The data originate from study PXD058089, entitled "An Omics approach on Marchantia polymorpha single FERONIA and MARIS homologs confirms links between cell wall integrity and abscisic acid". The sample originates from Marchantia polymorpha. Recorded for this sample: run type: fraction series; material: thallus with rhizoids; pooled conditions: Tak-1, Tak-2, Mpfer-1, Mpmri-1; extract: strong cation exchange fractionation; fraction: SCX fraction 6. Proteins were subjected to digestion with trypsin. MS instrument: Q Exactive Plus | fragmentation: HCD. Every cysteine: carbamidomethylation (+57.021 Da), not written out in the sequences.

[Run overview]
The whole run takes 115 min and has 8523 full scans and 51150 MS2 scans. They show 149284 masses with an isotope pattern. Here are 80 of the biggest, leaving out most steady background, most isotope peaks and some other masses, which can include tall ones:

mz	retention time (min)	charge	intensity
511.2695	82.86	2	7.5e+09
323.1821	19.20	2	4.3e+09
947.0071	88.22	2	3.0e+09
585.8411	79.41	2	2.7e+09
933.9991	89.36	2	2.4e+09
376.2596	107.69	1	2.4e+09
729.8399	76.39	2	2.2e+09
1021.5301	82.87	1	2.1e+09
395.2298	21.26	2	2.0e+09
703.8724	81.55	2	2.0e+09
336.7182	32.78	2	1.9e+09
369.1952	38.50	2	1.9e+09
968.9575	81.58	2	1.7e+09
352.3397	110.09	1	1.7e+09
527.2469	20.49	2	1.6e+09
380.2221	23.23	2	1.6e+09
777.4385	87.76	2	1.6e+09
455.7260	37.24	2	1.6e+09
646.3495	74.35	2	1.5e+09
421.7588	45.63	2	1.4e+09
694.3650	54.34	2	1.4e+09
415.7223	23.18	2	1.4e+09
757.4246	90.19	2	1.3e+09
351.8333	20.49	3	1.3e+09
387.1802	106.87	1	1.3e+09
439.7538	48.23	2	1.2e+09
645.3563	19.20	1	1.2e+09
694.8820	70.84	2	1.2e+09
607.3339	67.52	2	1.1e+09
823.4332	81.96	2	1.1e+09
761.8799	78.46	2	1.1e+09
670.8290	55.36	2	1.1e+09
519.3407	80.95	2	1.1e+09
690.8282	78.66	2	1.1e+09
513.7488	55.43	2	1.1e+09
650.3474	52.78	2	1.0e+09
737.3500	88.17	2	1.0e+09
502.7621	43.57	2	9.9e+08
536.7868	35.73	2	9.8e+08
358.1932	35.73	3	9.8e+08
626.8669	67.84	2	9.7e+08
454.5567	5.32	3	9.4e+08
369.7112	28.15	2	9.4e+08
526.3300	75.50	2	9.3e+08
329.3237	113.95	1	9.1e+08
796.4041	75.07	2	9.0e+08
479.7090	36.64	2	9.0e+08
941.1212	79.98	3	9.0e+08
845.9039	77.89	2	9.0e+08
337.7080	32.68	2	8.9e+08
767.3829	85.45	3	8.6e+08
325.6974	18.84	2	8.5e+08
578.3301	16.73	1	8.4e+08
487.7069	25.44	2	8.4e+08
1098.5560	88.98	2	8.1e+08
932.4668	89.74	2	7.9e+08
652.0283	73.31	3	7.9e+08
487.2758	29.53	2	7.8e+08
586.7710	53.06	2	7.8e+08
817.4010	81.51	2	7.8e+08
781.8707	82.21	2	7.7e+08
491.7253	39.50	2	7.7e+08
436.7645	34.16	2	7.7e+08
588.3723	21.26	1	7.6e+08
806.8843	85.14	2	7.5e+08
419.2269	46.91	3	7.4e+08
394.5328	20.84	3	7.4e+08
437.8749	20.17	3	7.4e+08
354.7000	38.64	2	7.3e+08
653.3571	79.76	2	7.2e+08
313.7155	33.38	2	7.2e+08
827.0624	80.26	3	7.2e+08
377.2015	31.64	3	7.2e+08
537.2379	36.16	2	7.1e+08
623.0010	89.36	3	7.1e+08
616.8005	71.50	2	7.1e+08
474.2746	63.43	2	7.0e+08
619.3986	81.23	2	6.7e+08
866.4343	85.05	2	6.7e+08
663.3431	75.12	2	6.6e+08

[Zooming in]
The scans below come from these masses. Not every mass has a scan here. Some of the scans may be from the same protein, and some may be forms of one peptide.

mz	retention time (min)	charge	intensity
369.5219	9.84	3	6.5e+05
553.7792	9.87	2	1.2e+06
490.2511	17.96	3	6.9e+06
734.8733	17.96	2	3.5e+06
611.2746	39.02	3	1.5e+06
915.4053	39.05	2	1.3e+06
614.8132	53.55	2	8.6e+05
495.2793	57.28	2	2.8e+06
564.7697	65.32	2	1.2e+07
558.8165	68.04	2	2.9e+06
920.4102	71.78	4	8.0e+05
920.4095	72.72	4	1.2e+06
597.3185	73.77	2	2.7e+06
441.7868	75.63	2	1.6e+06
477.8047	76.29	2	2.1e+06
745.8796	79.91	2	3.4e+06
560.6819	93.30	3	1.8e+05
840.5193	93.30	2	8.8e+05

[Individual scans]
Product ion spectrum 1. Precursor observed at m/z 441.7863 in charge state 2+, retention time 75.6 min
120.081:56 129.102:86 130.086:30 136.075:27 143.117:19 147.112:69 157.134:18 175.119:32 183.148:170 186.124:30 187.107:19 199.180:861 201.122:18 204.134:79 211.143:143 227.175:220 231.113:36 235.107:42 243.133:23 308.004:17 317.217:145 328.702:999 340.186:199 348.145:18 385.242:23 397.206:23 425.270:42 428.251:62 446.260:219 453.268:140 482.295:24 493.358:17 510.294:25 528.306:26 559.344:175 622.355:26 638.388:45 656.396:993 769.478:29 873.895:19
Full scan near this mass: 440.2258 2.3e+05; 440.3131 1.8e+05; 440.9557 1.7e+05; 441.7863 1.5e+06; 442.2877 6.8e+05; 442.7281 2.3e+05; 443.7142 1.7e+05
Leading candidate: LLPLELGK
ID confidence: 0.99
Peak assignments: 129.102 is y1-18, 130.086 is y1-17, 147.112 is y1, 183.148 is LP-28 internal, 186.124 is y2-18, 187.107 is y2-17, 199.180 is a2, 204.134 is y2, 211.143 is LP internal, 227.175 is b2, 243.133 is LE internal, 317.217 is y3, 328.702 is y6^2, 340.186 is PLE internal, 385.242 is y7^2, 428.251 is y4-18, 446.260 is y4, 453.268 is LPLE internal, 510.294 is PLELG internal, 559.344 is y5, 638.388 is y6-18, 656.396 is y6, 769.478 is y7

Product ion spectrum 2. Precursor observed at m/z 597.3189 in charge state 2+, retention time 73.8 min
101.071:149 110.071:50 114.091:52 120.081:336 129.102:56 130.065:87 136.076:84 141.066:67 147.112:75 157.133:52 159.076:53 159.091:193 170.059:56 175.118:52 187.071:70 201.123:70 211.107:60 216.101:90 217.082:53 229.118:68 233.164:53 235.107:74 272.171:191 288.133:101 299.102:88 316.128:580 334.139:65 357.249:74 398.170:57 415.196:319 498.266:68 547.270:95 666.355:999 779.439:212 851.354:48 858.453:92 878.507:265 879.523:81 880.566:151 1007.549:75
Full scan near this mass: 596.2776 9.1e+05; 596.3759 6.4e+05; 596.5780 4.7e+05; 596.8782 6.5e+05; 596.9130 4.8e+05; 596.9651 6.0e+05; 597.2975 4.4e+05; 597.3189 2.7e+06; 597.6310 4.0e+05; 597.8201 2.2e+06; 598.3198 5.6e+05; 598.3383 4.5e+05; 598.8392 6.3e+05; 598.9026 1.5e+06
Leading candidate: WEVLPAPEPR
ID confidence: 0.99
Peak assignments: 159.091 is imm. W, 175.118 is y1, 201.123 is EV-28 internal, 211.107 is EV-18 internal, 229.118 is EV internal, 272.171 is y2, 288.133 is a2, 316.128 is b2, 415.196 is b3, 498.266 is y4, 666.355 is y6, 779.439 is y7, 878.507 is y8, 1007.549 is y9

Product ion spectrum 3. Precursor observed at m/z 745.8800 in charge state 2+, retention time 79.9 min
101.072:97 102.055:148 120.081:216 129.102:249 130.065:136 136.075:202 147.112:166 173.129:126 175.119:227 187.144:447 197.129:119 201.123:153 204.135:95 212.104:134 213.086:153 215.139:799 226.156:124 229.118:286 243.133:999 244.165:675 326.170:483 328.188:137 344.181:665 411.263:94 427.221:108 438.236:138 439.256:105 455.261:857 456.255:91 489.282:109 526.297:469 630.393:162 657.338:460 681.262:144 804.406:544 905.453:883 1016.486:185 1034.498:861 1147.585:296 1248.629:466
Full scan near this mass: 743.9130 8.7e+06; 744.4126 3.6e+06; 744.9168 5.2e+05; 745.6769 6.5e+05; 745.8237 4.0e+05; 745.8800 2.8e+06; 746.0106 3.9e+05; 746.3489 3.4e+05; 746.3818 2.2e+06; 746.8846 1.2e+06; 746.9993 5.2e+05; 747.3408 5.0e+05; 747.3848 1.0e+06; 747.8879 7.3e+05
Leading candidate: LETLETFMAPNPK
ID confidence: 0.99
Peak assignments: 102.055 is imm. E, 120.081 is imm. F, 129.102 is y1-18, 147.112 is y1, 212.104 is PN internal, 215.139 is a2, 226.156 is y2-18, 243.133 is b2, 244.165 is y2, 326.170 is b3-18, 344.181 is b3, 438.236 is y4-17, 439.256 is b4-18, 455.261 is y4, 526.297 is y5, 657.338 is y6, 804.406 is y7, 905.453 is y8, 1016.486 is y9-18, 1034.498 is y9, 1147.585 is y10, 1248.629 is y11

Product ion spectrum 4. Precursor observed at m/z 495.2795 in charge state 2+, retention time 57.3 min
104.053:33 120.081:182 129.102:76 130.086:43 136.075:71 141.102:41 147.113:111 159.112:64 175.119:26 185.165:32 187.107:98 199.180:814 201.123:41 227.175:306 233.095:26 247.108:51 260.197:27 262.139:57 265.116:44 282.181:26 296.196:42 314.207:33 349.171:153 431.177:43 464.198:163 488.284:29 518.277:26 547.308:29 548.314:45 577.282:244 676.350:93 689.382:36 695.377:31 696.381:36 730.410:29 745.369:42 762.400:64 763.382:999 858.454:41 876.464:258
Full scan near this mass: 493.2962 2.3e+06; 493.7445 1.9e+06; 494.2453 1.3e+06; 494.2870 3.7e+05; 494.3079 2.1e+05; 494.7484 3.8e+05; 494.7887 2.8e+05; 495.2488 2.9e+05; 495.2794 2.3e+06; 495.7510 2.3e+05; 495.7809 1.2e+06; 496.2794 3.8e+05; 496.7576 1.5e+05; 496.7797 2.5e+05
Leading candidate: ILSVLDSDK
ID confidence: 0.99
Peak assignments: 129.102 is y1-18, 130.086 is y1-17, 147.113 is y1, 159.112 is SV-28 internal, 187.107 is SV internal, 199.180 is a2, 201.123 is LS internal, 227.175 is b2, 262.139 is y2, 296.196 is b3-18, 314.207 is b3, 349.171 is y3, 431.177 is LDSD internal, 464.198 is y4, 577.282 is y5, 676.350 is y6, 745.369 is y7-18, 763.382 is y7, 858.454 is y8-18, 876.464 is y8

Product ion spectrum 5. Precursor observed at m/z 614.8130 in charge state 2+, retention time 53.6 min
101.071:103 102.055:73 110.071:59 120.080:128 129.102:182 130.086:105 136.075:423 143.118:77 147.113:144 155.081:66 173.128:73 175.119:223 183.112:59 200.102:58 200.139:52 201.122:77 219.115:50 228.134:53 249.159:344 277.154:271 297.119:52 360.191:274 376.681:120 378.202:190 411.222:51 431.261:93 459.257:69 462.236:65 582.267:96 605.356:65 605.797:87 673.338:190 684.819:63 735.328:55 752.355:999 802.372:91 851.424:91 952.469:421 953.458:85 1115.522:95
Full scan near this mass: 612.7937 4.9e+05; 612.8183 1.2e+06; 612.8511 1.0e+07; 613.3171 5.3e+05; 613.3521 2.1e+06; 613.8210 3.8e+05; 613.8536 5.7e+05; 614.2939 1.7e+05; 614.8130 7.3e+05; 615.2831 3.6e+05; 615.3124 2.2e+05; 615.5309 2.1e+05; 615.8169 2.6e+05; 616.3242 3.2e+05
Leading candidate: IYTVPSTYER
ID confidence: 0.90
Peak assignments: 102.055 is imm. E, 136.075 is imm. Y, 173.128 is TV-28 internal, 175.119 is y1, 183.112 is TV-18 internal, 201.122 is TV internal, 249.159 is a2, 277.154 is b2, 360.191 is b3-18, 376.681 is y6^2, 378.202 is b3, 459.257 is b4-18, 735.328 is y6-17, 752.355 is y6, 851.424 is y7, 952.469 is y8

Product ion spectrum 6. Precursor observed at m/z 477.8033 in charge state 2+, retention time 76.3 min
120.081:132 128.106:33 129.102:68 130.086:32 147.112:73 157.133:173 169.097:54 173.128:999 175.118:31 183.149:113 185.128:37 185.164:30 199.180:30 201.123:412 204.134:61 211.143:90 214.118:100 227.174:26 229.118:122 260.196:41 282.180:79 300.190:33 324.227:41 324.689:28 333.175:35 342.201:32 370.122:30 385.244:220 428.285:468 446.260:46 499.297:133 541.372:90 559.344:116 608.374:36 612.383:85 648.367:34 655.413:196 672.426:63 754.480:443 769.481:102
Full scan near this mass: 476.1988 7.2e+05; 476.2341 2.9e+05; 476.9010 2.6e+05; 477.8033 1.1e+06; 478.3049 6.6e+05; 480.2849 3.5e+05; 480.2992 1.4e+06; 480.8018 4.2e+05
Leading candidate: SIVNIPALK
ID confidence: 0.99
Peak assignments: 129.102 is y1-18, 130.086 is y1-17, 147.112 is y1, 157.133 is AL-28 internal, 169.097 is PA internal, 173.128 is a2, 183.149 is IP-28 internal, 185.128 is AL internal, 201.123 is b2, 211.143 is IP internal, 214.118 is VN internal, 260.196 is y2, 282.180 is b3-18, 300.190 is b3, 428.285 is y4, 541.372 is y5, 655.413 is y6, 754.480 is y7

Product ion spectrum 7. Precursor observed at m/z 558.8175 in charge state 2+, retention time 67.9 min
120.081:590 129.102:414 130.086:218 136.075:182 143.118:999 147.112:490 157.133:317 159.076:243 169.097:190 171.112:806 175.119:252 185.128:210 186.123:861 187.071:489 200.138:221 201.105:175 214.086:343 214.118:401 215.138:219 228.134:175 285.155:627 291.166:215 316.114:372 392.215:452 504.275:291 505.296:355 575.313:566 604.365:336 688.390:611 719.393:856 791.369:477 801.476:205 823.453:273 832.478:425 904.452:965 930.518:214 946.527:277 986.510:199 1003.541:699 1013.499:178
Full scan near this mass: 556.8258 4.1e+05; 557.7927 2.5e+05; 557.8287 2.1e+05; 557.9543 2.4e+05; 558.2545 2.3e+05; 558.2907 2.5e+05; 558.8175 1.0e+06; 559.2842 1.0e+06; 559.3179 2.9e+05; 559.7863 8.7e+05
Leading candidate: LGNLDVLTGSK
ID confidence: 0.99
Peak assignments: 129.102 is y1-18, 130.086 is y1-17, 143.118 is a2, 147.112 is y1, 159.076 is TG internal, 171.112 is b2, 200.138 is NL-28 internal, 215.138 is LT internal, 228.134 is NL internal, 285.155 is b3, 291.166 is y3, 392.215 is y4, 505.296 is y5, 604.365 is y6, 719.393 is y7, 832.478 is y8, 946.527 is y9, 986.510 is y10-17, 1003.541 is y10

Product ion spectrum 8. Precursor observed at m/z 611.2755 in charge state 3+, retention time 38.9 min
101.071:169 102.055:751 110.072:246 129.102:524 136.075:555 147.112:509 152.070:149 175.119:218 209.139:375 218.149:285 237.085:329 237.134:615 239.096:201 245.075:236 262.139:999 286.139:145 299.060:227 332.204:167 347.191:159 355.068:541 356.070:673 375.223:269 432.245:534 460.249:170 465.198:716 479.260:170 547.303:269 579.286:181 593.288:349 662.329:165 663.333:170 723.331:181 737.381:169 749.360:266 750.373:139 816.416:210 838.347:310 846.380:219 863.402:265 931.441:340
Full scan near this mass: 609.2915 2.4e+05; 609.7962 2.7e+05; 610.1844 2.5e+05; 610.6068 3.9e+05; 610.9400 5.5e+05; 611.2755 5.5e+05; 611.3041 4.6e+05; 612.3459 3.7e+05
Leading candidate: HVLEDEDENSDSLEAK selected as M+2
ID confidence: 0.99
Peak assignments: 102.055 is imm. E, 110.072 is imm. H, 129.102 is y1-18, 147.112 is y1, 209.139 is a2, 218.149 is y2, 237.134 is b2, 332.204 is b3-18, 347.191 is y3, 479.260 is b4, 547.303 is y5, 662.329 is y6, 663.333 is y6+i, 723.331 is b6, 749.360 is y7, 838.347 is b7, 846.380 is y8-17, 863.402 is y8

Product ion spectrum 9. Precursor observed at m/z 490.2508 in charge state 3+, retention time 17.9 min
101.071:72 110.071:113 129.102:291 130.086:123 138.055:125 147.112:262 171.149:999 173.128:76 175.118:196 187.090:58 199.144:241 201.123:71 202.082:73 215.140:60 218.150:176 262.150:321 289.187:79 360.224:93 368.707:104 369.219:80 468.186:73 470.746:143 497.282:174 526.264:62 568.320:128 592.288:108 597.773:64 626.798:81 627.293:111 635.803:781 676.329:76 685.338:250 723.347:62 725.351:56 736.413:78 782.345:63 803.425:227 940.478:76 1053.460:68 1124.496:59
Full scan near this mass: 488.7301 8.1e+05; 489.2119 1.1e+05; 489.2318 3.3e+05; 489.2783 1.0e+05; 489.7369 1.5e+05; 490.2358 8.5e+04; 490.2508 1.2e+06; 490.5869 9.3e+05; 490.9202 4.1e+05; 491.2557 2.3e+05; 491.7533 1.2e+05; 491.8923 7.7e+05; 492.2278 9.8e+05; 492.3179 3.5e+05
Leading candidate: VVSNEHSQVEAAAK
ID confidence: 0.99
Peak assignments: 101.071 is imm. Q, 110.071 is imm. H, 129.102 is y1-18, 130.086 is y1-17, 147.112 is y1, 171.149 is a2, 199.144 is b2, 201.123 is y2-17, 202.082 is SN internal, 218.150 is y2, 289.187 is y3, 360.224 is y4, 468.186 is SNEH internal, 470.746 is y9^2, 526.264 is y10-18^2, 592.288 is y11^2, 626.798 is y12-18^2, 627.293 is y12-17^2, 635.803 is y12^2, 676.329 is y13-18^2, 685.338 is y13^2, 803.425 is y8, 940.478 is y9

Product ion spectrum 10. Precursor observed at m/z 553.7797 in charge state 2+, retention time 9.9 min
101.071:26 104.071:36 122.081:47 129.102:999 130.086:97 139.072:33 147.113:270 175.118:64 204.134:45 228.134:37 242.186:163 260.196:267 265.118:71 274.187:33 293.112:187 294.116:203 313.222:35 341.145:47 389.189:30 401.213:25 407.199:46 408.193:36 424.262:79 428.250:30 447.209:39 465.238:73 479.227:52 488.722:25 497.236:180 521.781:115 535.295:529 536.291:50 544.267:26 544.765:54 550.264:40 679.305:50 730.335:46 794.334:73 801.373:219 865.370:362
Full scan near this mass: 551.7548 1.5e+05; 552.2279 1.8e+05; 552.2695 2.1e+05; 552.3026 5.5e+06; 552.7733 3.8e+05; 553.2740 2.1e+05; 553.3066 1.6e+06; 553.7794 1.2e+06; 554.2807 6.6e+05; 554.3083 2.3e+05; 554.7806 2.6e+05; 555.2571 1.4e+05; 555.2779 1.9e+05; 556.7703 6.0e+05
Leading candidate: LKADEAAGM[Oxidation]GK
ID confidence: 0.99
Peak assignments: 129.102 is y1-18, 130.086 is y1-17, 147.113 is y1, 204.134 is y2, 242.186 is b2, 313.222 is b3, 408.193 is y4, 428.250 is b4, 465.238 is y10-64^2, 479.227 is y5, 488.722 is y10-17^2, 497.236 is y10^2, 521.781 is precursor-64^2, 550.264 is y6, 679.305 is y7, 730.335 is y8-64, 794.334 is y8, 801.373 is y9-64, 865.370 is y9

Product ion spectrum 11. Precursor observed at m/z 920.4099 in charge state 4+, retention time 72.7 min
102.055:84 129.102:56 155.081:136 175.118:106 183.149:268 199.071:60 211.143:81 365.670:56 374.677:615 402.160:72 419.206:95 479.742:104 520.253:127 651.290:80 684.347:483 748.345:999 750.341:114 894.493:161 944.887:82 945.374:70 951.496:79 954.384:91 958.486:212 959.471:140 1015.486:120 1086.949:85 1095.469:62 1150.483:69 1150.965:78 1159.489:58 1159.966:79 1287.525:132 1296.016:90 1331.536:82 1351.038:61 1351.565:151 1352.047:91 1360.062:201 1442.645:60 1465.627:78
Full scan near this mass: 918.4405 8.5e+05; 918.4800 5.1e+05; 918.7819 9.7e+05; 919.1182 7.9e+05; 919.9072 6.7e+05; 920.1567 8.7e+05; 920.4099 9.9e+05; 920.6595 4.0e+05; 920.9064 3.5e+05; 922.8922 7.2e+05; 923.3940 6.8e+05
Leading candidate: ESAEDDESNKTSEAQREPWQSADAGPLPMTPM[Oxidation]R selected as M+2
ID confidence: 0.85
Peak assignments: 102.055 is a1, 155.081 is GP internal, 175.118 is y1, 183.149 is PL-28 internal, 199.071 is b2-18, 211.143 is PL internal, 365.670 is y6-18^2, 374.677 is y6^2, 402.160 is QSAD internal, 419.206 is y3, 479.742 is y8^2, 520.253 is y4, 651.290 is y5, 684.347 is y6-64, 748.345 is y6, 944.887 is b17-18^2, 945.374 is b17-17^2, 958.486 is y8, 1015.486 is y9, 1086.949 is b19-17^2, 1095.469 is b19^2, 1150.483 is b20-18^2, 1150.965 is b20-17^2, 1159.489 is b20^2, 1287.525 is b23-17^2, 1296.016 is b23^2, 1331.536 is b24^2, 1351.565 is b25-17^2, 1360.062 is b25^2, 1442.645 is y26-17^2

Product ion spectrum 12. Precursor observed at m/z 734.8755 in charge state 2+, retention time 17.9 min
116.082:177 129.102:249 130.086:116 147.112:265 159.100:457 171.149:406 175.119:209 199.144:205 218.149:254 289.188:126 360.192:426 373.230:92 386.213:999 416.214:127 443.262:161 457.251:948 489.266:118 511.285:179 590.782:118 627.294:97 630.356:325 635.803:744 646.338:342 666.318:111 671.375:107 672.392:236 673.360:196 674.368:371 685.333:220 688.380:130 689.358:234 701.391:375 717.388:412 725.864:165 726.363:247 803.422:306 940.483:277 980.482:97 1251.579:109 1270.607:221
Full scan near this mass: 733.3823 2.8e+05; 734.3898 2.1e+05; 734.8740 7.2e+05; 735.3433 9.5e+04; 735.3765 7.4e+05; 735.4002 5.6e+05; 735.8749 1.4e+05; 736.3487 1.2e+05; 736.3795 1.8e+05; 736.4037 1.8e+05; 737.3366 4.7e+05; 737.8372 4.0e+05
The same neutral mass as scan 9, at another charge and at about the same time. Shared peaks include scan 9's b2, y1, y2, y3, y8, y9, y12^2 and y13^2.
Leading candidate: VVSNEHSQVEAAAK
ID confidence: 0.99
Peak assignments: 129.102 is y1-18, 130.086 is y1-17, 147.112 is y1, 171.149 is a2, 199.144 is b2, 218.149 is y2, 289.188 is y3, 489.266 is y5, 590.782 is b11^2, 627.294 is y12-17^2, 635.803 is y12^2, 666.318 is b6, 685.333 is y13^2, 725.864 is precursor-18^2, 726.363 is precursor-17^2, 803.422 is y8, 940.483 is y9, 980.482 is b9, 1270.607 is y12

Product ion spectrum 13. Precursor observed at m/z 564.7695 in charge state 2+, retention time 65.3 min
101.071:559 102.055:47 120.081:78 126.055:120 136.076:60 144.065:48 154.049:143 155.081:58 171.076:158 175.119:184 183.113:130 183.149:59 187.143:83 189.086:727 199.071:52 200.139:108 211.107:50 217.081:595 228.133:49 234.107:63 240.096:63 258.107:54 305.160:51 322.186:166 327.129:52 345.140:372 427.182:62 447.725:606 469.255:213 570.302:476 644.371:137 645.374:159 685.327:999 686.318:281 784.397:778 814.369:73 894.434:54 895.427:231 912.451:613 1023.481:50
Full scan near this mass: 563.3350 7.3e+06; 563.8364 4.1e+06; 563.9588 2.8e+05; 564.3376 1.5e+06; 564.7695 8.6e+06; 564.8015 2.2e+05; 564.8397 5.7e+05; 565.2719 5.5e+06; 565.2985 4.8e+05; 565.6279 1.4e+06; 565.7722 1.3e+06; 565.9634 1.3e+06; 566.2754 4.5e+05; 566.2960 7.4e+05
Leading candidate: SEQVDTFFR
ID confidence: 0.99
Peak assignments: 101.071 is imm. Q, 102.055 is imm. E, 120.081 is imm. F, 175.119 is y1, 189.086 is a2, 199.071 is b2-18, 200.139 is QV-28 internal, 217.081 is b2, 228.133 is QV internal, 240.096 is EQ-18 internal, 258.107 is EQ internal, 305.160 is y2-17, 322.186 is y2, 327.129 is b3-18, 345.140 is b3, 427.182 is b4-17, 447.725 is y7-18^2, 469.255 is y3, 570.302 is y4, 685.327 is y5, 784.397 is y6, 895.427 is y7-17, 912.451 is y7, 1023.481 is y8-18

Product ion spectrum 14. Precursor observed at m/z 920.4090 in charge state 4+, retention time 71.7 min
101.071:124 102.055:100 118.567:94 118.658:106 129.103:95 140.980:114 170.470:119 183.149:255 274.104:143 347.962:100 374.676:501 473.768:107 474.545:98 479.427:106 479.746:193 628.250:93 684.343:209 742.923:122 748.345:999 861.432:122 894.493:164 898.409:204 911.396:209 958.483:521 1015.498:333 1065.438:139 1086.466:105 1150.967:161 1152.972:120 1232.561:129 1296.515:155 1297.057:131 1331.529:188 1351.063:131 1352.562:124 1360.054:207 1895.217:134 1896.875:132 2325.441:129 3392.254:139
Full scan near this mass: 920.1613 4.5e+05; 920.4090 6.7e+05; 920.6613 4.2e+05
Leading candidate: ESAEDDESNKTSEAQREPWQSADAGPLPM[Oxidation]TPMR selected as M+2
ID confidence: 0.30
Could also be: ESAEDDESNKTSEAQREPWQSADAGPLPMTPM[Oxidation]R selected as M+2, 0.25
Peak assignments (first sequence): 101.071 is imm. Q, 102.055 is a1, 274.104 is SAD internal, 374.676 is y6^2, 479.746 is y8^2, 684.343 is y6-64, 748.345 is y6, 861.432 is y7, 958.483 is y8, 1015.498 is y9, 1086.466 is b19-18^2, 1150.967 is b20-17^2, 1351.063 is b25-18^2, 1360.054 is b25^2

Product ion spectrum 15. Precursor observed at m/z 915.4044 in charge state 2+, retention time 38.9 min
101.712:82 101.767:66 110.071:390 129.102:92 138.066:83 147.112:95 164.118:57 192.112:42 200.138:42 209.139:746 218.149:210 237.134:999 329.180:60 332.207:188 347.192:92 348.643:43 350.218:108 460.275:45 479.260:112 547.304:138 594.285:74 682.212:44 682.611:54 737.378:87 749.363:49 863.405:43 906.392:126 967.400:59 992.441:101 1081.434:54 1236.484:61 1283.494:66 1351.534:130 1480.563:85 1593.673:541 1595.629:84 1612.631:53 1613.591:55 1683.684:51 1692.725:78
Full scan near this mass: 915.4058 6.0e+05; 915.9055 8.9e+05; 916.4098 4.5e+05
Leading candidate: HVLEDEDENSDSLEAK
ID confidence: 0.99
Peak assignments: 110.071 is imm. H, 129.102 is y1-18, 147.112 is y1, 200.138 is y2-18, 209.139 is a2, 218.149 is y2, 237.134 is b2, 329.180 is y3-18, 332.207 is b3-18, 347.192 is y3, 350.218 is b3, 460.275 is y4, 479.260 is b4, 547.304 is y5, 594.285 is b5, 749.363 is y7, 863.405 is y8, 906.392 is precursor-18^2, 967.400 is b8, 992.441 is y9, 1081.434 is b9, 1283.494 is b11, 1351.534 is y12, 1480.563 is y13, 1593.673 is y14, 1595.629 is b14-17, 1612.631 is b14, 1683.684 is b15, 1692.725 is y15

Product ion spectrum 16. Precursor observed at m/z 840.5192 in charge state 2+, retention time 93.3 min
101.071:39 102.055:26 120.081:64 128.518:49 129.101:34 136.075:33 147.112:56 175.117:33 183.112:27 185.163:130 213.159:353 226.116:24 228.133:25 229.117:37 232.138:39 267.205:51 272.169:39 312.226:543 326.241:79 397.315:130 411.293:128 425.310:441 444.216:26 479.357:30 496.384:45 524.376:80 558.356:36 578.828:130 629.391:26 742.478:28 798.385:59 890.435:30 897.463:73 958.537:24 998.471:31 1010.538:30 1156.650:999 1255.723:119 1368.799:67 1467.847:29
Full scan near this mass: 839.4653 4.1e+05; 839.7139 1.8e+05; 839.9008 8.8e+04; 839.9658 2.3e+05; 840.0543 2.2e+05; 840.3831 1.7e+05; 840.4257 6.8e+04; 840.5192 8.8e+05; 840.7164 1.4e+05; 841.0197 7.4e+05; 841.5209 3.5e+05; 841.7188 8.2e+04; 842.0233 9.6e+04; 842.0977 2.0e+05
Leading candidate: VLVLVPTSELAAQVLK
ID confidence: 0.99
Peak assignments: 101.071 is imm. Q, 102.055 is imm. E, 129.101 is y1-18, 147.112 is y1, 185.163 is a2, 213.159 is b2, 228.133 is QV internal, 312.226 is b3, 326.241 is LVL internal, 397.315 is a4, 425.310 is b4, 496.384 is a5, 524.376 is b5, 558.356 is y5, 578.828 is y11^2, 629.391 is y6, 742.478 is y7, 1156.650 is y11, 1255.723 is y12, 1368.799 is y13

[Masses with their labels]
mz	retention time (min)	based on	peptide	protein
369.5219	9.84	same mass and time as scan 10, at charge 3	LKADEAAGM[Oxidation]GK	DEAD-box RNA helicase (A0A176W0W1)
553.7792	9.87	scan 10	LKADEAAGM[Oxidation]GK	DEAD-box RNA helicase (A0A176W0W1)
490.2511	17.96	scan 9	VVSNEHSQVEAAAK	DEAD-box RNA helicase (A0A176W0W1)
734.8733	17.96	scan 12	VVSNEHSQVEAAAK	DEAD-box RNA helicase (A0A176W0W1)
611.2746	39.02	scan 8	HVLEDEDENSDSLEAK selected as M+2	Transmembrane protein (A0A176VN80)
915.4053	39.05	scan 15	HVLEDEDENSDSLEAK	Transmembrane protein (A0A176VN80)
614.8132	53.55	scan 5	IYTVPSTYER	Transmembrane protein (A0A176VN80)
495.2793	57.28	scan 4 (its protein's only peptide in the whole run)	ILSVLDSDK	Uncharacterized protein (A0A176VRU1) (rests on one peptide)
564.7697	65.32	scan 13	SEQVDTFFR	Uncharacterized protein (A0A176WE81)
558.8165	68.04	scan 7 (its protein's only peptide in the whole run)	LGNLDVLTGSK	Peroxidase (A0A176WM92) (rests on one peptide)
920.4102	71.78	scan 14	ESAEDDESNKTSEAQREPWQSADAGPLPM[Oxidation]TPMR selected as M+2 (only a guess)	DEAD-box RNA helicase (A0A176W0W1), if the peptide is right
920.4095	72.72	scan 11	ESAEDDESNKTSEAQREPWQSADAGPLPMTPM[Oxidation]R selected as M+2	DEAD-box RNA helicase (A0A176W0W1)
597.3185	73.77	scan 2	WEVLPAPEPR	Uncharacterized protein (A0A176WE81)
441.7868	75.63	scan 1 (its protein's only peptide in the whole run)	LLPLELGK	C2H2-type domain-containing protein (A0A176VLC6) (rests on one peptide)
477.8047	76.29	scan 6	SIVNIPALK	Uncharacterized protein (A0A176WE81)
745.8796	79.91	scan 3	LETLETFMAPNPK	DEAD-box RNA helicase (A0A176W0W1)
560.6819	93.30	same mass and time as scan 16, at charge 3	VLVLVPTSELAAQVLK	DEAD-box RNA helicase (A0A176W0W1)
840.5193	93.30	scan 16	VLVLVPTSELAAQVLK	DEAD-box RNA helicase (A0A176W0W1)

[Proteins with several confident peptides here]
- Scans 2, 6 and 13: 3 peptides of Uncharacterized protein (AXG93_537s1040, A0A176WE81). These scans cover residues 207-215, 341-350 and 407-415 of its 757 residues.
- Scans 3, 9, 10, 11, 12 and 16: 5 peptides of DEAD-box RNA helicase (AXG93_3310s1060, A0A176W0W1). These scans cover residues 384-397, 536-568, 650-660, 668-683 and 894-906 of its 995 residues. Scan 14 may belong here too.
- Scans 5, 8 and 15: 2 peptides of Transmembrane protein (AXG93_1024s1080, A0A176VN80). These scans cover residues 265-274 and 304-319 of its 332 residues.